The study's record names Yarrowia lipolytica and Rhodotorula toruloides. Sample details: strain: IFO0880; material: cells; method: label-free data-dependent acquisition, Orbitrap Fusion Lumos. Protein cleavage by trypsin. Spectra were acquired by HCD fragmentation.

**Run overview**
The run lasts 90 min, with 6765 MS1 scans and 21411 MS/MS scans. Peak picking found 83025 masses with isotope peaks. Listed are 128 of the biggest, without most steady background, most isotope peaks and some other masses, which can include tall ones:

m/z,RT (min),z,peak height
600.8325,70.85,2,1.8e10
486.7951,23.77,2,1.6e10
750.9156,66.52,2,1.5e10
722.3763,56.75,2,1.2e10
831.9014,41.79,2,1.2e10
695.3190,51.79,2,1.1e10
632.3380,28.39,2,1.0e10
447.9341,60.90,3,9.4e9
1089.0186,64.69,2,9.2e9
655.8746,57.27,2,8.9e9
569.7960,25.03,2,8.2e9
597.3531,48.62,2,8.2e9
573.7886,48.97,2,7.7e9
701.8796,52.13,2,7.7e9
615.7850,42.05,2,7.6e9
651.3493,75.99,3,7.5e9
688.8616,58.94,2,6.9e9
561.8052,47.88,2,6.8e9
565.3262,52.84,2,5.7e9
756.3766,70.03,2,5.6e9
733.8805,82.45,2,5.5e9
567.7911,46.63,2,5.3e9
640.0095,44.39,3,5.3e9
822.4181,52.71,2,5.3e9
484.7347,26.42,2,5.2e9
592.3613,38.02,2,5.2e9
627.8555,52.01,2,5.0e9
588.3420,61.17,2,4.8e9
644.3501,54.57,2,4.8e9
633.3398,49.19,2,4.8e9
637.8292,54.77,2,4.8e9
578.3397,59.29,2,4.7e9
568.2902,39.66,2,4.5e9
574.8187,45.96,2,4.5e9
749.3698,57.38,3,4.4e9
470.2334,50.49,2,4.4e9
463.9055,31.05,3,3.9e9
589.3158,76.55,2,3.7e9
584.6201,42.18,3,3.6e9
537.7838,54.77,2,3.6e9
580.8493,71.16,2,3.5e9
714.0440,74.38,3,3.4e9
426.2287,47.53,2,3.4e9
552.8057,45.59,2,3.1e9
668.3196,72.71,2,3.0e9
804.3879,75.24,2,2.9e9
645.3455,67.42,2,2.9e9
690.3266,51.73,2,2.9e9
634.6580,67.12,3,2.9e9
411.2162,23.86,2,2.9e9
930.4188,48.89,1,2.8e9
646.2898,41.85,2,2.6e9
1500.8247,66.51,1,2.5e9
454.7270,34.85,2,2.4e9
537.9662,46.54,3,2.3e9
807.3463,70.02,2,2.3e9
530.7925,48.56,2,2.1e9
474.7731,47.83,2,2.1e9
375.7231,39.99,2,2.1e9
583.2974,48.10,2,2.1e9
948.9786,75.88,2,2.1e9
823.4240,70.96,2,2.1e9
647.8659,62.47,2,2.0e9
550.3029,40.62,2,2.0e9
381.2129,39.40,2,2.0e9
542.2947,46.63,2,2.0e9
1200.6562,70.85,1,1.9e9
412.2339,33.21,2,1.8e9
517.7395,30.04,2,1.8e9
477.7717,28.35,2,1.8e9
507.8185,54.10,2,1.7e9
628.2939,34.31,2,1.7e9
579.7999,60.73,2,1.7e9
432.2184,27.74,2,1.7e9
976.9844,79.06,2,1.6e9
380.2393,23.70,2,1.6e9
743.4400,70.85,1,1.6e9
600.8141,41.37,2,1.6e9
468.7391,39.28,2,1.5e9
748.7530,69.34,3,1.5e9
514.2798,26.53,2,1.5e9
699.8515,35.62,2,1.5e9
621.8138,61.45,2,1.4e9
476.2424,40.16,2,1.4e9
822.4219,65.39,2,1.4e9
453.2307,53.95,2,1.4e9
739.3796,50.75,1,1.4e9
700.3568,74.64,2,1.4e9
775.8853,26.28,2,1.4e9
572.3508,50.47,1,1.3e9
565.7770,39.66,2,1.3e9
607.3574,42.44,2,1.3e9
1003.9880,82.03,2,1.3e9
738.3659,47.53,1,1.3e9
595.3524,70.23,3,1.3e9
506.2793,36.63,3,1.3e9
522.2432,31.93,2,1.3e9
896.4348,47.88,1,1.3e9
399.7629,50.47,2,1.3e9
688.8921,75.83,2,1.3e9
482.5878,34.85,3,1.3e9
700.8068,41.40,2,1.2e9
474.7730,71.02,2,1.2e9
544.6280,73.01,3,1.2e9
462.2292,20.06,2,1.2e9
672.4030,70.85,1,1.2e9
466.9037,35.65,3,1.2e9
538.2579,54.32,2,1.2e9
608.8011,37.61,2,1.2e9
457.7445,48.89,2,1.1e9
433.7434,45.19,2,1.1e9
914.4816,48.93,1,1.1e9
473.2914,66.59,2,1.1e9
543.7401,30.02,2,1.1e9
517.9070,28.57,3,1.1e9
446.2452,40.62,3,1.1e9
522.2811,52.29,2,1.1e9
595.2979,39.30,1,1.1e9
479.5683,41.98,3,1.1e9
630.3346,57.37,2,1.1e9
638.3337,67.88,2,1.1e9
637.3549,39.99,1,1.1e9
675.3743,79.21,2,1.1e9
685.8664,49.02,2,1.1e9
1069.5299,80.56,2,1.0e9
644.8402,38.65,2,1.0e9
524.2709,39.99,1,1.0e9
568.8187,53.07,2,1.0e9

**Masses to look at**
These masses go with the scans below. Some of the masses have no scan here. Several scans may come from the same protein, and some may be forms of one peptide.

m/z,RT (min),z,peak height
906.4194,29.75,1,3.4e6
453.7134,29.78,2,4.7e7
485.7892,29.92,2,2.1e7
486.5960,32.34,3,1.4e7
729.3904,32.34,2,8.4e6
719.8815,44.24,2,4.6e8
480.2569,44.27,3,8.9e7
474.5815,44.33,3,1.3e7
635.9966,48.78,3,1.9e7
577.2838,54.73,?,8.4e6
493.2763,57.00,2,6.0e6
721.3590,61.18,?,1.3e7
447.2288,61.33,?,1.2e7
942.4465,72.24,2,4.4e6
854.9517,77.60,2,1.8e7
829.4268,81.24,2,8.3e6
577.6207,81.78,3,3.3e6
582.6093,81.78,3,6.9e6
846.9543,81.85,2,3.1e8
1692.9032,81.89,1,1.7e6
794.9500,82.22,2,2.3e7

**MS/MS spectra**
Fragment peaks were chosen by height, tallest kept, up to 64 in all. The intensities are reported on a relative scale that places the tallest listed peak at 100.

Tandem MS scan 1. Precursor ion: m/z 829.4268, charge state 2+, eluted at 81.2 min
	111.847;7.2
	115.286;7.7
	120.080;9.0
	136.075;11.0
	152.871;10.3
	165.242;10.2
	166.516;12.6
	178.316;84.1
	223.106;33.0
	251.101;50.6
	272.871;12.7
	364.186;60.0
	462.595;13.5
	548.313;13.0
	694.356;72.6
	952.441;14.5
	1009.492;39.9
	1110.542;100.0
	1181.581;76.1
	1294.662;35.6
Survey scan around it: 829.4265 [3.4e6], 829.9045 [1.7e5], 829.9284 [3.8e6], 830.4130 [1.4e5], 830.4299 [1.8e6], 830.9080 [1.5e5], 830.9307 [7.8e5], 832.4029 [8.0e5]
Fragment ions: 1110.542 [y9]; 1181.581 [y10]; 694.356 [y5]; 364.186 [b3]; 251.101 [b2]; 1009.492 [y8]; 1294.662 [y11]; 223.106 [a2]; 548.313 [b5]; 136.075 [immonium Y]
Candidate peptides:
#1 SYLLATSLDPTWYK (90%)
From: Serine/threonine-protein kinase TOR (FGENESH: predicted gene_2.130, A0A0K3C9A5)

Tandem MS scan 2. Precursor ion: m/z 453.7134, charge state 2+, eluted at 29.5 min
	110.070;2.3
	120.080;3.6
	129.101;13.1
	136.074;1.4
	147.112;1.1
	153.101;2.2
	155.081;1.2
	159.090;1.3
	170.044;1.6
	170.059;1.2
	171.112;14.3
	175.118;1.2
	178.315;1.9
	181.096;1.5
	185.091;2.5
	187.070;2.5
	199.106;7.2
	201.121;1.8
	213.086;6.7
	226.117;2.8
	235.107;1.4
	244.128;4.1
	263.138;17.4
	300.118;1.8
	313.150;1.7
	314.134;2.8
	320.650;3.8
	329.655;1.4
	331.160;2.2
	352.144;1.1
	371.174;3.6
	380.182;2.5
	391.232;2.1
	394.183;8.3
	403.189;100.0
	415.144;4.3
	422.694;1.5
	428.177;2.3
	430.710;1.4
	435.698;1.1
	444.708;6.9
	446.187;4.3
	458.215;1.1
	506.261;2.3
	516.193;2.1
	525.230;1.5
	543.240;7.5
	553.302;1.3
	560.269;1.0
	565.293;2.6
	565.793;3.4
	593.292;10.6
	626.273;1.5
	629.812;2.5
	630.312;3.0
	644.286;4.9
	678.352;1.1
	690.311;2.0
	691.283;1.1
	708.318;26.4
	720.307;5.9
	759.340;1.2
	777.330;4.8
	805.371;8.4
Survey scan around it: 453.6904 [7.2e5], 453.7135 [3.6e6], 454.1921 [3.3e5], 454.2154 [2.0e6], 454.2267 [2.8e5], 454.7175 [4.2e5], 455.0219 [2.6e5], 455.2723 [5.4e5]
Fragment ions: 403.189 [y7^2+]; 708.318 [y6]; 263.138 [y2]; 171.112 [a2]; 593.292 [y5]; 805.371 [y7]; 394.183 [y7-H2O^2+]; 543.240 [int. PDSDK]; 199.106 [b2]; 444.708 [precursor-H2O^2+]; 213.086 [int. PD]; 644.286 [b6]; 415.144 [int. PDSD]; 446.187 [int. DSDK]; 244.128 [int. DK]; 371.174 [b7^2+]; 120.080 [immonium F]; 314.134 [b3]; 185.091 [int. PD-CO]; 506.261 [y4]; 331.160 [int. SDK]; 391.232 [y3]; 516.193 [b5]; 690.311 [y6-H2O]; 300.118 [int. PDS]; 313.150 [int. SDK-H2O]; 181.096 [b2-H2O]; 626.273 [b6-H2O]
Candidate peptides:
#1 TPDSDKPF (99%)
From: Ubiquinol-cytochrome-c reductase complex subunit (QCR10)-domain containing protein (AAT19DRAFT_13608, A0A2T0AC13)

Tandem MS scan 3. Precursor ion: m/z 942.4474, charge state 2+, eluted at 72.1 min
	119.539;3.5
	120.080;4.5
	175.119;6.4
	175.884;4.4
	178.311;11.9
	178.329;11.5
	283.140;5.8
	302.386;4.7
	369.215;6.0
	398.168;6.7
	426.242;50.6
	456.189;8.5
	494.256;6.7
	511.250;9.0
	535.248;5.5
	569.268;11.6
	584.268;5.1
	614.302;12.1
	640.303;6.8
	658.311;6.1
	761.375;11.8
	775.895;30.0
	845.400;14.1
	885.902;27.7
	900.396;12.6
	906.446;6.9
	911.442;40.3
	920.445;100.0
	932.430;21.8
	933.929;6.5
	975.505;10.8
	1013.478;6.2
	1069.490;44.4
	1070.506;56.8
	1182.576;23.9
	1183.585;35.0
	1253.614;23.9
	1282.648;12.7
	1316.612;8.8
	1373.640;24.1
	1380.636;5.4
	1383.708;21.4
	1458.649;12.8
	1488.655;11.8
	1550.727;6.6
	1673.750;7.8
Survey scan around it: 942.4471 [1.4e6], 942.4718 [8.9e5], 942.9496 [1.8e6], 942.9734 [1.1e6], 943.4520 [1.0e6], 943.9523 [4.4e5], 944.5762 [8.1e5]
Fragment ions: 426.242 [y4]; 885.902 [y17^2+]; 1373.640 [y13]; 1458.649 [b14]; 614.302 [y6]; 761.375 [y7]; 1488.655 [y14]; 975.505 [y9]; 511.250 [b5]; 1316.612 [y12]; 1673.750 [y16]; 933.929 [precursor-NH3^2+]; 175.119 [y1]; 283.140 [int. PGQ]; 120.080 [immonium F]
Candidate peptides:
#1 LPGQDGPEDTLFGMPPGR (98%)
From: DASH complex subunit ASK1 (FGENESH: predicted gene_1.450, A0A0K3C4M6)

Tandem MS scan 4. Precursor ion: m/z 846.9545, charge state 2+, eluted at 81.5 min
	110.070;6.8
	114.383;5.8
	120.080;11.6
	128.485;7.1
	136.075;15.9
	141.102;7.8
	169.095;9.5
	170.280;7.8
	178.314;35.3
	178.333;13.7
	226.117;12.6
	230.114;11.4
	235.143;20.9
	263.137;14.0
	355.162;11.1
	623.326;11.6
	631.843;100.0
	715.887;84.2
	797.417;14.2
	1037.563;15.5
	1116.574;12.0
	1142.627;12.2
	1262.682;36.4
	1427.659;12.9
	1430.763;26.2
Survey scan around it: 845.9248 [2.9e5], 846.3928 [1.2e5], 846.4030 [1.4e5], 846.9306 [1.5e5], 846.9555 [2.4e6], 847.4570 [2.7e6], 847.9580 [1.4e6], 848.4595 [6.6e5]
Fragment ions: 631.843 [y10^2+]; 715.887 [y12^2+]; 1262.682 [y10]; 1430.763 [y12]; 235.143 [a2]; 136.075 [immonium Y]; 1037.563 [y8]; 797.417 [y13^2+]; 263.137 [b2]; 226.117 [int. PQ]; 623.326 [y10-NH3^2+]; 355.162 [int. PQE]; 169.095 [int. PA]; 141.102 [int. PA-CO]
Candidate peptides:
#1 VYPAPQELLMIYQK (90%)
From: RHTO0S09e03114g1_1 (RHTO0S_09e03114g, A0A061BBQ2)

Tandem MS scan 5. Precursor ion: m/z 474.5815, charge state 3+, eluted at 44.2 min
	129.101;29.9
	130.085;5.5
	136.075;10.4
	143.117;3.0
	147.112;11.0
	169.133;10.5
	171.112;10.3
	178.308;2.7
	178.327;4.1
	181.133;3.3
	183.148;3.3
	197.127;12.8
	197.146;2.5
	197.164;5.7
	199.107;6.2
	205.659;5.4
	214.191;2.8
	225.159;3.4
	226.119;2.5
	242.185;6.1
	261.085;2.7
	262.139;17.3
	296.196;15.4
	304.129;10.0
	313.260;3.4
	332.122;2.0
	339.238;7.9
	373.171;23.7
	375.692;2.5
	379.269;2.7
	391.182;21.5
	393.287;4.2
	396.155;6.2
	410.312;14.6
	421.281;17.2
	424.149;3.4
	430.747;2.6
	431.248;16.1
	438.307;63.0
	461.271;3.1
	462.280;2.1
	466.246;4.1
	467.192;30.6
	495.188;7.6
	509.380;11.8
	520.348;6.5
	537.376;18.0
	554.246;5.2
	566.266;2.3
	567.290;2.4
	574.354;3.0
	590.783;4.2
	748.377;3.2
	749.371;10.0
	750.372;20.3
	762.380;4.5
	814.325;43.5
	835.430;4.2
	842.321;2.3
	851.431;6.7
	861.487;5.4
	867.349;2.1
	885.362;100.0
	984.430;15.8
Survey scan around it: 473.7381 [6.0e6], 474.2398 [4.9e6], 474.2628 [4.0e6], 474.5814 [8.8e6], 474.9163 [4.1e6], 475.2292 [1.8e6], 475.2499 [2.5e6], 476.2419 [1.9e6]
Fragment ions: 885.362 [y7]; 438.307 [b4]; 814.325 [y6]; 129.101 [y1-H2O]; 373.171 [y3-H2O]; 391.182 [y3]; 537.376 [b5]; 262.139 [y2]; 421.281 [b4-NH3]; 984.430 [y8]; 296.196 [b6-NH3^2+]; 410.312 [a4]; 197.127 [int. PV]; 509.380 [a5]; 147.112 [y1]; 169.133 [int. PV-CO]; 136.075 [immonium Y]; 171.112 [int. VA]; 339.238 [b3]; 495.188 [int. AN[-17.0265]YY]; 520.348 [b5-NH3]; 242.185 [b2]; 130.085 [y1-NH3]; 554.246 [y4]; 590.783 [y10^2+]; 225.159 [b2-NH3]; 424.149 [int. N[-17.0265]YY]; 143.117 [int. VA-CO]; 214.191 [a2]; 261.085 [int. N[-17.0265]Y]; 867.349 [y7-H2O]; 332.122 [int. AN[-17.0265]Y]
Candidate peptides:
#1 KIPVVAN[-17.0265]YYEDK (50%)
#2 KLPVVAN[-17.0265]YYEDK (25%)
#3 other (25%)
I/L variants: identical fragment masses.
From: Ubiquinol-cytochrome-c reductase complex subunit (QCR10)-domain containing protein (AAT19DRAFT_13608, A0A2T0AC13), if the peptide is right

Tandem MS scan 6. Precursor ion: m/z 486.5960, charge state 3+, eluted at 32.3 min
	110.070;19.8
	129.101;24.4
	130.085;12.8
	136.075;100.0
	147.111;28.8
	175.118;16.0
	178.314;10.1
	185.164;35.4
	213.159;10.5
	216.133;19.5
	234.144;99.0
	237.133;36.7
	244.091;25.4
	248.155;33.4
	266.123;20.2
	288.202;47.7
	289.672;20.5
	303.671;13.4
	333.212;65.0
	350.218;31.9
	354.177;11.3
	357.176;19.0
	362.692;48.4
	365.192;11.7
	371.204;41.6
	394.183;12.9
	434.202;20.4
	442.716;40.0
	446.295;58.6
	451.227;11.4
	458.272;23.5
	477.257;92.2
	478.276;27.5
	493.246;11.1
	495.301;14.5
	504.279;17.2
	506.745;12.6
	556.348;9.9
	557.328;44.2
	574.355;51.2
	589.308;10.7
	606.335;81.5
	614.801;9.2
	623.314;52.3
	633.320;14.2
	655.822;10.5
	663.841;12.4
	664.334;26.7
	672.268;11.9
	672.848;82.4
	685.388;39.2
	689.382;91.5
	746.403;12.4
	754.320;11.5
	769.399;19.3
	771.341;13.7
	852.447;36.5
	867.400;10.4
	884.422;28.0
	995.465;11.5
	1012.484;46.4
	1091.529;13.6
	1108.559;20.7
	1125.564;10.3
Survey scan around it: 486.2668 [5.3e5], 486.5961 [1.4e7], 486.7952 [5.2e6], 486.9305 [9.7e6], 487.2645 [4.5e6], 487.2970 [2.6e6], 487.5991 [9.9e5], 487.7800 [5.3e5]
Fragment ions: 136.075 [immonium Y]; 234.144 [y2]; 689.382 [y6]; 672.848 [y11^2+]; 606.335 [b5]; 333.212 [y3]; 446.295 [y4]; 623.314 [y10^2+]; 574.355 [y5]; 1012.484 [b8]; 557.328 [y5-NH3]; 442.716 [b7^2+]; 237.133 [int. VH]; 852.447 [y7]; 185.164 [a2]; 350.218 [b3]; 147.111 [y1]; 884.422 [b7]; 478.276 [b4]; 664.334 [y11-NH3^2+]; 244.091 [int. DQ]; 129.101 [y1-H2O]; 1108.559 [y9]; 434.202 [b7-NH3^2+]; 266.123 [int. HQ]; 110.070 [immonium H]; 216.133 [y2-H2O]; 769.399 [b6]; 357.176 [int. DQL]; 1091.529 [y9-NH3]; 303.671 [b5^2+]; 394.183 [int. HQQ]; 130.085 [y1-NH3]; 506.745 [b8^2+]; 663.841 [y11-H2O^2+]; 365.192 [int. VHQ]; 995.465 [b8-NH3]; 589.308 [b5-NH3]; 213.159 [b2]; 867.400 [b7-NH3]; 1125.564 [b9]; 556.348 [y5-H2O]; 614.801 [y10-NH3^2+]
Candidate peptides:
#1 IVHQQYDQLVSK (99%)
From: Serine/threonine-protein kinase TOR (FGENESH: predicted gene_2.130, A0A0K3C9A5)

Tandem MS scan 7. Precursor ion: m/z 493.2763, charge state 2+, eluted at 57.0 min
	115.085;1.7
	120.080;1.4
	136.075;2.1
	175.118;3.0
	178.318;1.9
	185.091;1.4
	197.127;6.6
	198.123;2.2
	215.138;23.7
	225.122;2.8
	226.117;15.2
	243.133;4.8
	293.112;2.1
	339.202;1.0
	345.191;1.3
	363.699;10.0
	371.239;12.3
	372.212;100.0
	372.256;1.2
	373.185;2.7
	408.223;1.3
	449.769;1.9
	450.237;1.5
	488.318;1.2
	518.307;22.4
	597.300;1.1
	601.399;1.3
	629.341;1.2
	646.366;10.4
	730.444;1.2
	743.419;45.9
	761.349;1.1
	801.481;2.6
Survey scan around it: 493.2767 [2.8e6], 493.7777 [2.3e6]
Fragment ions: 372.212 [y6^2+]; 743.419 [y6]; 215.138 [a2]; 518.307 [y4]; 226.117 [int. PQ]; 371.239 [y3]; 646.366 [y5]; 363.699 [y6-NH3^2+]; 197.127 [int. PV]; 243.133 [b2]; 175.118 [y1]; 225.122 [b2-H2O]; 373.185 [int. PQF]; 198.123 [int. PQ-CO]; 450.237 [b4-H2O]; 120.080 [immonium F]; 629.341 [y5-NH3]; 597.300 [b5-H2O]; 339.202 [int. LPQ]
Candidate peptides:
#1 ELPQFPVR (99%)
From: RHTO0S01e10308g1_1 (RHTO0S_01e10308g, A0A061AMM1)

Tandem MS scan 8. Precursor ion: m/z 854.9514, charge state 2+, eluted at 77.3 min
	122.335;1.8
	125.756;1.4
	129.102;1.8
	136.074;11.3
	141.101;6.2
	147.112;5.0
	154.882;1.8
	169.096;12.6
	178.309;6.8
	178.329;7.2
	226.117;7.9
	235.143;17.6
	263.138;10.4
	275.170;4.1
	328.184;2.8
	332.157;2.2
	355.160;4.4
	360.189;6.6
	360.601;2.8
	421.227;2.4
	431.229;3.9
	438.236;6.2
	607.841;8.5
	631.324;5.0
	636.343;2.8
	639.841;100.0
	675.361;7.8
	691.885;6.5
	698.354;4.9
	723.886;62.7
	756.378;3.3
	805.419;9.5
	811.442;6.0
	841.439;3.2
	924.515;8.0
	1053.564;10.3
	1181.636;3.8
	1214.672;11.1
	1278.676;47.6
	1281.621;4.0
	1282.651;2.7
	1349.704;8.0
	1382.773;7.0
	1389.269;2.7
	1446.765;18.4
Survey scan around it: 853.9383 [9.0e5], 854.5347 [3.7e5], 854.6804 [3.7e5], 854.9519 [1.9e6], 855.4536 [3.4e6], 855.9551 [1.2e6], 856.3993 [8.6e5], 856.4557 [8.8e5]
Compared with scan 4, the neutral mass is about 15.99 Da heavier. Shared peaks include that scan's b2. Moved by the same mass, divided by the ion's charge: scan 4's y8 to 1053.564, y10 to 1278.676, y10^2+ to 639.841, y12 to 1446.765, y12^2+ to 723.886.
Fragment ions: 639.841 [y10^2+]; 723.886 [y12^2+]; 1278.676 [y10]; 1446.765 [y12]; 235.143 [a2]; 169.096 [int. PA]; 136.074 [immonium Y]; 1214.672 [y10-CH4SO]; 263.138 [b2]; 1053.564 [y8]; 805.419 [y13^2+]; 607.841 [y10-CH4SO^2+]; 924.515 [y7]; 1349.704 [y11]; 226.117 [int. PQ]; 675.361 [y11^2+]; 1382.773 [y12-CH4SO]; 360.189 [b3]; 691.885 [y12-CH4SO^2+]; 438.236 [y3]; 141.101 [int. PA-CO]; 811.442 [y6]; 147.112 [y1]; 631.324 [y10-NH3^2+]; 698.354 [y5]; 355.160 [int. PQE]; 275.170 [y2]; 431.229 [b4]; 1181.636 [y9]; 129.102 [y1-H2O]
Candidate peptides:
#1 VYPAPQELLM[+15.9949]IYQK (99%)
From: RHTO0S09e03114g1_1 (RHTO0S_09e03114g, A0A061BBQ2)

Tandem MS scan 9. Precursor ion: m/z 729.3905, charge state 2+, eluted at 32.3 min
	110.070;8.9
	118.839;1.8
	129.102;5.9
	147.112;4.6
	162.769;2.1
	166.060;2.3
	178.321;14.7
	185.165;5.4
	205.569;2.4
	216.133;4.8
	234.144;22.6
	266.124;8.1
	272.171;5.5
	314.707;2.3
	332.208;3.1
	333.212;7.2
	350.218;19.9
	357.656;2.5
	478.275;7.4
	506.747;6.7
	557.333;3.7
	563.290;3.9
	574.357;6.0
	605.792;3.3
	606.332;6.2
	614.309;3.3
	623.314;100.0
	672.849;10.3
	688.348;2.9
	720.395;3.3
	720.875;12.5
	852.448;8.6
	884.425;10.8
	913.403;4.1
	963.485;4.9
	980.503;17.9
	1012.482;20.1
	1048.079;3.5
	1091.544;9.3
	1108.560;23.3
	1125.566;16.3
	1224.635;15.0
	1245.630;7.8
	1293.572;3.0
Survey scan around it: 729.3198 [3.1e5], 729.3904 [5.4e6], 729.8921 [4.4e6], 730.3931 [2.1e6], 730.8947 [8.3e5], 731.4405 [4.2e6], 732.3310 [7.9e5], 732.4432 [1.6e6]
Same neutral mass as scan 6, at another charge and at about the same time. The peaks in common include scan 6's y1, y2, y3, y5, y7, y9, y10^2+ and y11^2+.
Fragment ions: 623.314 [y10^2+]; 1108.560 [y9]; 234.144 [y2]; 1012.482 [b8]; 350.218 [b3]; 980.503 [y8]; 1125.566 [b9]; 1224.635 [b10]; 720.875 [precursor-NH3^2+]; 884.425 [b7]; 672.849 [y11^2+]; 1091.544 [y9-NH3]; 110.070 [immonium H]; 852.448 [y7]; 266.124 [int. HQ]; 1245.630 [y10]; 478.275 [b4]; 333.212 [y3]; 506.747 [b8^2+]; 606.332 [b5]; 574.357 [y5]; 129.102 [y1-H2O]; 185.165 [a2]; 963.485 [y8-NH3]; 216.133 [y2-H2O]; 147.112 [y1]; 563.290 [b9^2+]; 557.333 [y5-NH3]; 720.395 [precursor-H2O^2+]; 614.309 [y10-H2O^2+]; 332.208 [b3-H2O]
Candidate peptides:
#1 IVHQQYDQLVSK (99%)
From: Serine/threonine-protein kinase TOR (FGENESH: predicted gene_2.130, A0A0K3C9A5)

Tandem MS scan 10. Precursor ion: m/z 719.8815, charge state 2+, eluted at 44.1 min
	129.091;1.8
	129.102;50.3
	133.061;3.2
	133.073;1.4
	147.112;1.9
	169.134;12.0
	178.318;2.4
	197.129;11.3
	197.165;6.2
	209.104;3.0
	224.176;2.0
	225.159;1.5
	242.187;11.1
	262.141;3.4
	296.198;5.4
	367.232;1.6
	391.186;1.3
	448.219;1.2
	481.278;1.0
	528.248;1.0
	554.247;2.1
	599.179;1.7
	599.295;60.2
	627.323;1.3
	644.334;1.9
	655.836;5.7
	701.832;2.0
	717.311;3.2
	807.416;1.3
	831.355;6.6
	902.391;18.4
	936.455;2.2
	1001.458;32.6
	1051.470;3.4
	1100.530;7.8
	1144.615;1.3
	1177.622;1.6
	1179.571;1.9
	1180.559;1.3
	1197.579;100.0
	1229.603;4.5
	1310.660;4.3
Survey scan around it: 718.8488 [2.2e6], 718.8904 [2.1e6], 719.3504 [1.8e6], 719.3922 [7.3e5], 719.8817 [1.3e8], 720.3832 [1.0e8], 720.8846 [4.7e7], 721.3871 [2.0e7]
Fragment ions: 1197.579 [y10]; 599.295 [y10^2+]; 129.102 [y1-H2O]; 1001.458 [y8]; 902.391 [y7]; 169.134 [int. PV-CO]; 197.129 [int. PV]; 242.187 [b2]; 1100.530 [y9]; 831.355 [y6]; 655.836 [y11^2+]; 296.198 [b6-NH3^2+]; 1310.660 [y11]; 262.141 [y2]; 717.311 [y5]; 554.247 [y4]; 224.176 [b2-H2O]; 147.112 [y1]; 1179.571 [y10-H2O]; 367.232 [int. PVVA]; 1177.622 [b10]; 225.159 [b2-NH3]; 391.186 [y3]; 1180.559 [y10-NH3]; 448.219 [int. VANY]; 481.278 [int. PVVAN]
Candidate peptides:
#1 KIPVVANYYEDK (65%)
#2 KLPVVANYYEDK (35%)
I/L variants: identical fragment masses.
From: Ubiquinol-cytochrome-c reductase complex subunit (QCR10)-domain containing protein (AAT19DRAFT_13608, A0A2T0AC13)

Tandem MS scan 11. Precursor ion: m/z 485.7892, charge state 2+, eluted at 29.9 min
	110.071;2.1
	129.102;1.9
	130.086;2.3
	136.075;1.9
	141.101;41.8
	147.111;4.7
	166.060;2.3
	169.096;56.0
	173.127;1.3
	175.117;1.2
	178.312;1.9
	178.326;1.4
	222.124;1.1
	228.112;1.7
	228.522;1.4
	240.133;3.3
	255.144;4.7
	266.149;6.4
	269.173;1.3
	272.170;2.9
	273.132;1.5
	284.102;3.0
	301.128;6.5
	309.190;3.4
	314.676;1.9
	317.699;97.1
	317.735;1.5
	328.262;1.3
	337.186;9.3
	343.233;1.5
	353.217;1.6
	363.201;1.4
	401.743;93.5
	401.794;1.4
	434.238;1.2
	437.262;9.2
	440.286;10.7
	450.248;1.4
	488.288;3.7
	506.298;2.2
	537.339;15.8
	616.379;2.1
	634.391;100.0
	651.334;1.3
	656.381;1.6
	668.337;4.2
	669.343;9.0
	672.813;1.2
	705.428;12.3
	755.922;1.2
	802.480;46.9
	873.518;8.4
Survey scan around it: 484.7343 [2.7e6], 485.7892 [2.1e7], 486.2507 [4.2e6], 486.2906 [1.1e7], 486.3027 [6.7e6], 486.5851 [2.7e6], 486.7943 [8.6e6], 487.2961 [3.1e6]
Fragment ions: 634.391 [y6]; 317.699 [y6^2+]; 401.743 [y8^2+]; 169.096 [b2]; 802.480 [y8]; 141.101 [a2]; 537.339 [y5]; 705.428 [y7]; 440.286 [y4]; 337.186 [b4]; 437.262 [y9^2+]; 873.518 [y9]; 266.149 [b3]; 147.111 [y1]; 488.288 [int. PPPPV]; 309.190 [a4]; 240.133 [int. APA]; 130.086 [y1-NH3]; 129.102 [y1-H2O]; 353.217 [y7^2+]; 343.233 [y3]; 363.201 [int. PAPP]; 269.173 [y5^2+]; 434.238 [b5]
Candidate peptides:
#1 PAPAPPPPVK (99%)
From: Integrase zinc-binding domain-containing protein (FGENESH: predicted gene_3.318, A0A0K3CFM6)

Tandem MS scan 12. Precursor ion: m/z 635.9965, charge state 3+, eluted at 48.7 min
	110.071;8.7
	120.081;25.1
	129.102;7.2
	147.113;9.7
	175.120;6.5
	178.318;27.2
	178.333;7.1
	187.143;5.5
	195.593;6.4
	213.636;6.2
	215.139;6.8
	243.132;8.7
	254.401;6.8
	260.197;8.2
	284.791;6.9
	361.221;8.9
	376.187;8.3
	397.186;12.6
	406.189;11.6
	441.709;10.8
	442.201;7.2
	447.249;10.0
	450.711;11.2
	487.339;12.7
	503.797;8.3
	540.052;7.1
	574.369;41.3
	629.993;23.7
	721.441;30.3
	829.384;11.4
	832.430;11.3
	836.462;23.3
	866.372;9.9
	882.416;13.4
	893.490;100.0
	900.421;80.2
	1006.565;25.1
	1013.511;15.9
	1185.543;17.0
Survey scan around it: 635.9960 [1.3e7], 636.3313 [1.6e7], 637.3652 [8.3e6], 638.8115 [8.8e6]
Fragment ions: 893.490 [y8]; 900.421 [b8]; 574.369 [y5]; 721.441 [y6]; 120.081 [immonium F]; 1006.565 [y9]; 629.993 [precursor-H2O^3+]; 836.462 [y7]; 1185.543 [b11]; 1013.511 [b9]; 882.416 [b8-H2O]; 487.339 [y4]; 406.189 [b7-H2O^2+]; 829.384 [b7]; 832.430 [y15^2+]; 450.711 [b8^2+]; 441.709 [b8-H2O^2+]; 447.249 [y8^2+]; 147.113 [y1]; 361.221 [y6^2+]; 243.132 [b2]; 503.797 [y9^2+]; 442.201 [b8-NH3^2+]; 129.102 [y1-H2O]; 215.139 [a2]
Candidate peptides:
#1 ELNRDNSALGDFSALRK (99%)
From: DASH complex subunit ASK1 (FGENESH: predicted gene_1.450, A0A0K3C4M6)

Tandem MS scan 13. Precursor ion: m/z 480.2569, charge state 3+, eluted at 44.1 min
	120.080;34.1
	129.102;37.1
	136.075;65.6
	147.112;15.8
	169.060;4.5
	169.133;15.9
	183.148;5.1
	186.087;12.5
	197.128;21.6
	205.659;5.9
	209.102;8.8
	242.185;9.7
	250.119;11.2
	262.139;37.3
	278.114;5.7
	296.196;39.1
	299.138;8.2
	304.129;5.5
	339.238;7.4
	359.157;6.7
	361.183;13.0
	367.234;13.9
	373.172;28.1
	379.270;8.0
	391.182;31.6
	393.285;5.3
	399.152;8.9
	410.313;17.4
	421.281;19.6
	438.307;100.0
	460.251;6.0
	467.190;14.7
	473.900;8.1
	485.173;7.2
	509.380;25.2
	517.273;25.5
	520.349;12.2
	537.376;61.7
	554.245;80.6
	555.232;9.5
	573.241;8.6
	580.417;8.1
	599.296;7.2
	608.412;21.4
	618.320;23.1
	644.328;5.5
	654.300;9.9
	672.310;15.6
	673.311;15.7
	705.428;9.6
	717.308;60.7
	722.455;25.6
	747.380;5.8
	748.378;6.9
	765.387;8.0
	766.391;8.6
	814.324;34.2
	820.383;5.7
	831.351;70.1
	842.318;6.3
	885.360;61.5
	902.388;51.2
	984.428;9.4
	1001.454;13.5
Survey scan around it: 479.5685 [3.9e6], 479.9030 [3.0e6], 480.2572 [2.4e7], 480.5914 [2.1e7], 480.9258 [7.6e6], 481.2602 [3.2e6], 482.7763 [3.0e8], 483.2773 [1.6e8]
Fragment ions: 438.307 [b4]; 554.245 [y4]; 831.351 [y6]; 136.075 [immonium Y]; 537.376 [b5]; 885.360 [y7-NH3]; 717.308 [y5]; 902.388 [y7]; 296.196 [b6-NH3^2+]; 262.139 [y2]; 129.102 [y1-H2O]; 814.324 [y6-NH3]; 391.182 [y3]; 373.172 [y3-H2O]; 722.455 [b7]; 509.380 [a5]; 197.128 [int. PV]; 608.412 [b6]; 421.281 [b4-NH3]; 410.313 [a4]; 169.133 [int. PV-CO]; 147.112 [y1]; 367.234 [int. PVVA]; 1001.454 [y8]; 186.087 [int. AN]; 520.349 [b5-NH3]; 250.119 [int. NY-CO]; 242.185 [b2]; 705.428 [b7-NH3]; 984.428 [y8-NH3]; 580.417 [a6]; 339.238 [b3]; 599.296 [y10^2+]; 359.157 [y5^2+]; 278.114 [int. NY]
Candidate peptides:
#1 KIPVVANYYEDK (65%)
#2 KLPVVANYYEDK (35%)
I/L variants: identical fragment masses.
From: Ubiquinol-cytochrome-c reductase complex subunit (QCR10)-domain containing protein (AAT19DRAFT_13608, A0A2T0AC13)
Probable co-eluting peptide: AHGGYSVFTGVGER [z=3] - 209.102 [b2]; 361.183 [y3]; 460.251 [y4]; 517.273 [y5]; 573.241 [b6]; 618.320 [y6]; 672.310 [b7]; 765.387 [y7]

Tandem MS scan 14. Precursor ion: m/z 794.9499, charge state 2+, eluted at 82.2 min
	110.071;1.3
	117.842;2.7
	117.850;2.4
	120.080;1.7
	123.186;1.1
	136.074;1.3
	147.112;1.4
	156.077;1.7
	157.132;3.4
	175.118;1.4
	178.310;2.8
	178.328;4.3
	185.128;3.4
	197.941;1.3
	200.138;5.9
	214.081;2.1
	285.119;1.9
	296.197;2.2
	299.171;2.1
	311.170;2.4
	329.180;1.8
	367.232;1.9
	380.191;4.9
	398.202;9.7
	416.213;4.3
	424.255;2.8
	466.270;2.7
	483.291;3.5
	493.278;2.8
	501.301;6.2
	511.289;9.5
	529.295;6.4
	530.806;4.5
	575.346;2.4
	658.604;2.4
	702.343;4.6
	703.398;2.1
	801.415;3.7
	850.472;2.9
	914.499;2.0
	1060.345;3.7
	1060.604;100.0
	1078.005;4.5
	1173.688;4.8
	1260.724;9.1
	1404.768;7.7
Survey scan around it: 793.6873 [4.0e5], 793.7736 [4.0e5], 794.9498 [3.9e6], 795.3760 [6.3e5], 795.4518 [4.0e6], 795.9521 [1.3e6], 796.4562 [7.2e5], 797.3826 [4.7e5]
Fragment ions: 1060.604 [y9]; 398.202 [b5-H2O]; 511.289 [b6-H2O]; 1260.724 [y11]; 1404.768 [y13]; 529.295 [b6]; 501.301 [a6]; 1173.688 [y10]; 702.343 [int. PLFQTD]; 530.806 [y9^2+]; 416.213 [b5]; 157.132 [a2]; 185.128 [b2]; 850.472 [y7]; 575.346 [y5]; 311.170 [b4-H2O]; 703.398 [y6]; 329.180 [b4]; 120.080 [immonium F]; 147.112 [y1]
Candidate peptides:
#1 LAGSSIPLFQTDVLK (99%)
From: Ubiquinol-cytochrome-c reductase complex subunit (QCR10)-domain containing protein (AAT19DRAFT_13608, A0A2T0AC13)

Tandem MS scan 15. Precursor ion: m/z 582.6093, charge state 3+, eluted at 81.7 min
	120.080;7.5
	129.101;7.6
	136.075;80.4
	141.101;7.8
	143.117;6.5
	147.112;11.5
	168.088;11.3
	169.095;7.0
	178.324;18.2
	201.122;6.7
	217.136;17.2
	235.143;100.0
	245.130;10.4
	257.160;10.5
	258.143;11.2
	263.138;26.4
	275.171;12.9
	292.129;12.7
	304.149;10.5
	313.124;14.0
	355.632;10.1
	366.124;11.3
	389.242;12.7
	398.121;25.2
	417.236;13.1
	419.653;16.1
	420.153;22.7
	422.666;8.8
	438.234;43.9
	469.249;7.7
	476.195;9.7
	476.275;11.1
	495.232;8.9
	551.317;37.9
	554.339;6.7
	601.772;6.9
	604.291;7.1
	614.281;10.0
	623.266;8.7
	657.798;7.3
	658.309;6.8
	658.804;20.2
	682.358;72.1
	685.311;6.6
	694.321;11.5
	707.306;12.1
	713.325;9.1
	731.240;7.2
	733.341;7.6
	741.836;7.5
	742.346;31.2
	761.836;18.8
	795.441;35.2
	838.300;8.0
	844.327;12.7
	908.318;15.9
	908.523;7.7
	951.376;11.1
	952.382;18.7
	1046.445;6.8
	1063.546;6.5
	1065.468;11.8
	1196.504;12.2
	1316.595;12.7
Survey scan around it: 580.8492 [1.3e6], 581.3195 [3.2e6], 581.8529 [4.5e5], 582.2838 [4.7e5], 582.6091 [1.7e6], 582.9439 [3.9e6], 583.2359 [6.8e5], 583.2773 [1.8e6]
Against scan 8, the neutral mass is about 36.92 Da heavier. Shared peaks include that scan's b2, y1, y2 and y3. Shifted by that mass, divided by the ion's charge: scan 8's y12^2+ to 742.346.
Fragment ions: 235.143 [a2]; 136.075 [immonium Y]; 682.358 [y5]; 438.234 [y3]; 551.317 [y4]; 795.441 [y6]; 742.346 [y12^2+]; 263.138 [b2]; 275.171 [y2]; 292.129 [int. YQ]; 147.112 [y1]; 258.143 [y2-NH3]; 951.376 [b8]; 257.160 [y2-H2O]; 245.130 [b2-H2O]; 495.232 [y12^3+]; 838.300 [b7]; 141.101 [int. PA-CO]; 908.523 [y7]; 733.341 [y12-H2O^2+]; 129.101 [y1-H2O]; 169.095 [int. PA]; 1046.445 [b9-H2O]; 685.311 [y11-NH3^2+]
Candidate peptides:
#1 VYPAPQELLMIYQK with an iron(III) ion in place of three protons (+52.911 Da) (unlocalised) (90%)
From: RHTO0S09e03114g1_1 (RHTO0S_09e03114g, A0A061BBQ2)

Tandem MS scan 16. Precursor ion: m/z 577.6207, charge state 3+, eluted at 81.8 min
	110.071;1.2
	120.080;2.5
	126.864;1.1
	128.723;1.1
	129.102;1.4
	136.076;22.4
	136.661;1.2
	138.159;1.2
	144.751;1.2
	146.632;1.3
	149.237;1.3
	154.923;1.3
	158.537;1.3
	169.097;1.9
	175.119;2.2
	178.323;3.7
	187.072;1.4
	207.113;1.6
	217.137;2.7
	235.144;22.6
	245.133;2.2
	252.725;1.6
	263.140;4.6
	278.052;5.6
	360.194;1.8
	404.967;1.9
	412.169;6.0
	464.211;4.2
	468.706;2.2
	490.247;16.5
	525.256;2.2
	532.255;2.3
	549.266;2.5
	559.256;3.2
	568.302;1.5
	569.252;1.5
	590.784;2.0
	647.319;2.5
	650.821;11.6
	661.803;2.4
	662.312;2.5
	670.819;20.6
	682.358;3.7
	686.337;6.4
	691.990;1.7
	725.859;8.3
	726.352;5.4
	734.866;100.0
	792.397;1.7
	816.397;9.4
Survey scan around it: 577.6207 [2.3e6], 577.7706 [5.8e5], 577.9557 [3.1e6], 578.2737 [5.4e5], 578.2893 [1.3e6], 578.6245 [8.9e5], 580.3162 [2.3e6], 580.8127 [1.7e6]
Fragment ions: 734.866 [y12^2+]; 235.144 [a2]; 136.076 [immonium Y]; 490.247 [y12^3+]; 650.821 [y10^2+]; 816.397 [y13^2+]; 725.859 [y12-H2O^2+]; 686.337 [y11^2+]; 726.352 [y12-NH3^2+]; 263.140 [b2]; 682.358 [y5]; 245.133 [b2-H2O]; 169.097 [int. PA]; 360.194 [b3]; 129.102 [y1-H2O]
Candidate peptides:
#1 VYPAPQELLMIYQK with a calcium ion in place of two protons (+37.947 Da) (unlocalised) (40%)
#2 other (60%)
From: RHTO0S09e03114g1_1 (RHTO0S_09e03114g, A0A061BBQ2), if the peptide is right

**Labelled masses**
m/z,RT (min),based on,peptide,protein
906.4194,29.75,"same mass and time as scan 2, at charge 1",TPDSDKPF,Ubiquinol-cytochrome-c reductase complex subunit (QCR10)-domain containing protein (A0A2T0AC13)
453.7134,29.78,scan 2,TPDSDKPF,Ubiquinol-cytochrome-c reductase complex subunit (QCR10)-domain containing protein (A0A2T0AC13)
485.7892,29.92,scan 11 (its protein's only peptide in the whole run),PAPAPPPPVK,Integrase zinc-binding domain-containing protein (A0A0K3CFM6) (rests on one peptide)
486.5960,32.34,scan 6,IVHQQYDQLVSK,Serine/threonine-protein kinase TOR (A0A0K3C9A5)
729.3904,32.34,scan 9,IVHQQYDQLVSK,Serine/threonine-protein kinase TOR (A0A0K3C9A5)
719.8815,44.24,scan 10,KIPVVANYYEDK (I or L uncertain),Ubiquinol-cytochrome-c reductase complex subunit (QCR10)-domain containing protein (A0A2T0AC13)
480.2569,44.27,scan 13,KIPVVANYYEDK (I or L uncertain),Ubiquinol-cytochrome-c reductase complex subunit (QCR10)-domain containing protein (A0A2T0AC13)
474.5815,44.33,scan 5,KIPVVAN[-17.0265]YYEDK (only a guess),"Ubiquinol-cytochrome-c reductase complex subunit (QCR10)-domain containing protein (A0A2T0AC13), if the peptide is right"
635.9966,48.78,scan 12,ELNRDNSALGDFSALRK,DASH complex subunit ASK1 (A0A0K3C4M6)
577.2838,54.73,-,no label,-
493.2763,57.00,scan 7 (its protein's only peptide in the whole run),ELPQFPVR,RHTO0S01e10308g1_1 (A0A061AMM1) (rests on one peptide)
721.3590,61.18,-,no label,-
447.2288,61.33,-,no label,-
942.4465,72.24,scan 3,LPGQDGPEDTLFGMPPGR,DASH complex subunit ASK1 (A0A0K3C4M6)
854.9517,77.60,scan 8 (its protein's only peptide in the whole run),VYPAPQELLM[+15.9949]IYQK,RHTO0S09e03114g1_1 (A0A061BBQ2) (rests on one peptide)
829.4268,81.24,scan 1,SYLLATSLDPTWYK,Serine/threonine-protein kinase TOR (A0A0K3C9A5)
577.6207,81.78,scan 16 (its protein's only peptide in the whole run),"VYPAPQELLMIYQK, carrying a calcium ion in place of two protons (+37.947 Da) at an undetermined site (only a guess)","RHTO0S09e03114g1_1 (A0A061BBQ2), if the peptide is right (rests on one peptide)"
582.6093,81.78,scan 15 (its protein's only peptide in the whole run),"VYPAPQELLMIYQK and an iron(III) ion in place of three protons (+52.911 Da), position not fixed by the fragments",RHTO0S09e03114g1_1 (A0A061BBQ2) (rests on one peptide)
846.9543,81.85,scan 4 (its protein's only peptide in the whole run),VYPAPQELLMIYQK,RHTO0S09e03114g1_1 (A0A061BBQ2) (rests on one peptide)
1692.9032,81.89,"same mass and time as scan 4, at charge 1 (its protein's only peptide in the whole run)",VYPAPQELLMIYQK,RHTO0S09e03114g1_1 (A0A061BBQ2) (rests on one peptide)
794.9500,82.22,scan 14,LAGSSIPLFQTDVLK,Ubiquinol-cytochrome-c reductase complex subunit (QCR10)-domain containing protein (A0A2T0AC13)

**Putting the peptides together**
- Scans 1, 6 and 9: 2 peptides of Serine/threonine-protein kinase TOR (FGENESH: predicted gene_2.130, A0A0K3C9A5). These scans cover residues 1098-1109 and 1669-1682 of its 2364 residues.
- Scans 2, 10, 13 and 14: 3 peptides of Ubiquinol-cytochrome-c reductase complex subunit (QCR10)-domain containing protein (AAT19DRAFT_13608, A0A2T0AC13). These scans cover residues 76-110 of its 110 residues. Scan 5 may belong here too.
- Scans 3 and 12: 2 peptides of DASH complex subunit ASK1 (FGENESH: predicted gene_1.450, A0A0K3C4M6). These scans cover residues 182-198 and 606-623 of its 691 residues.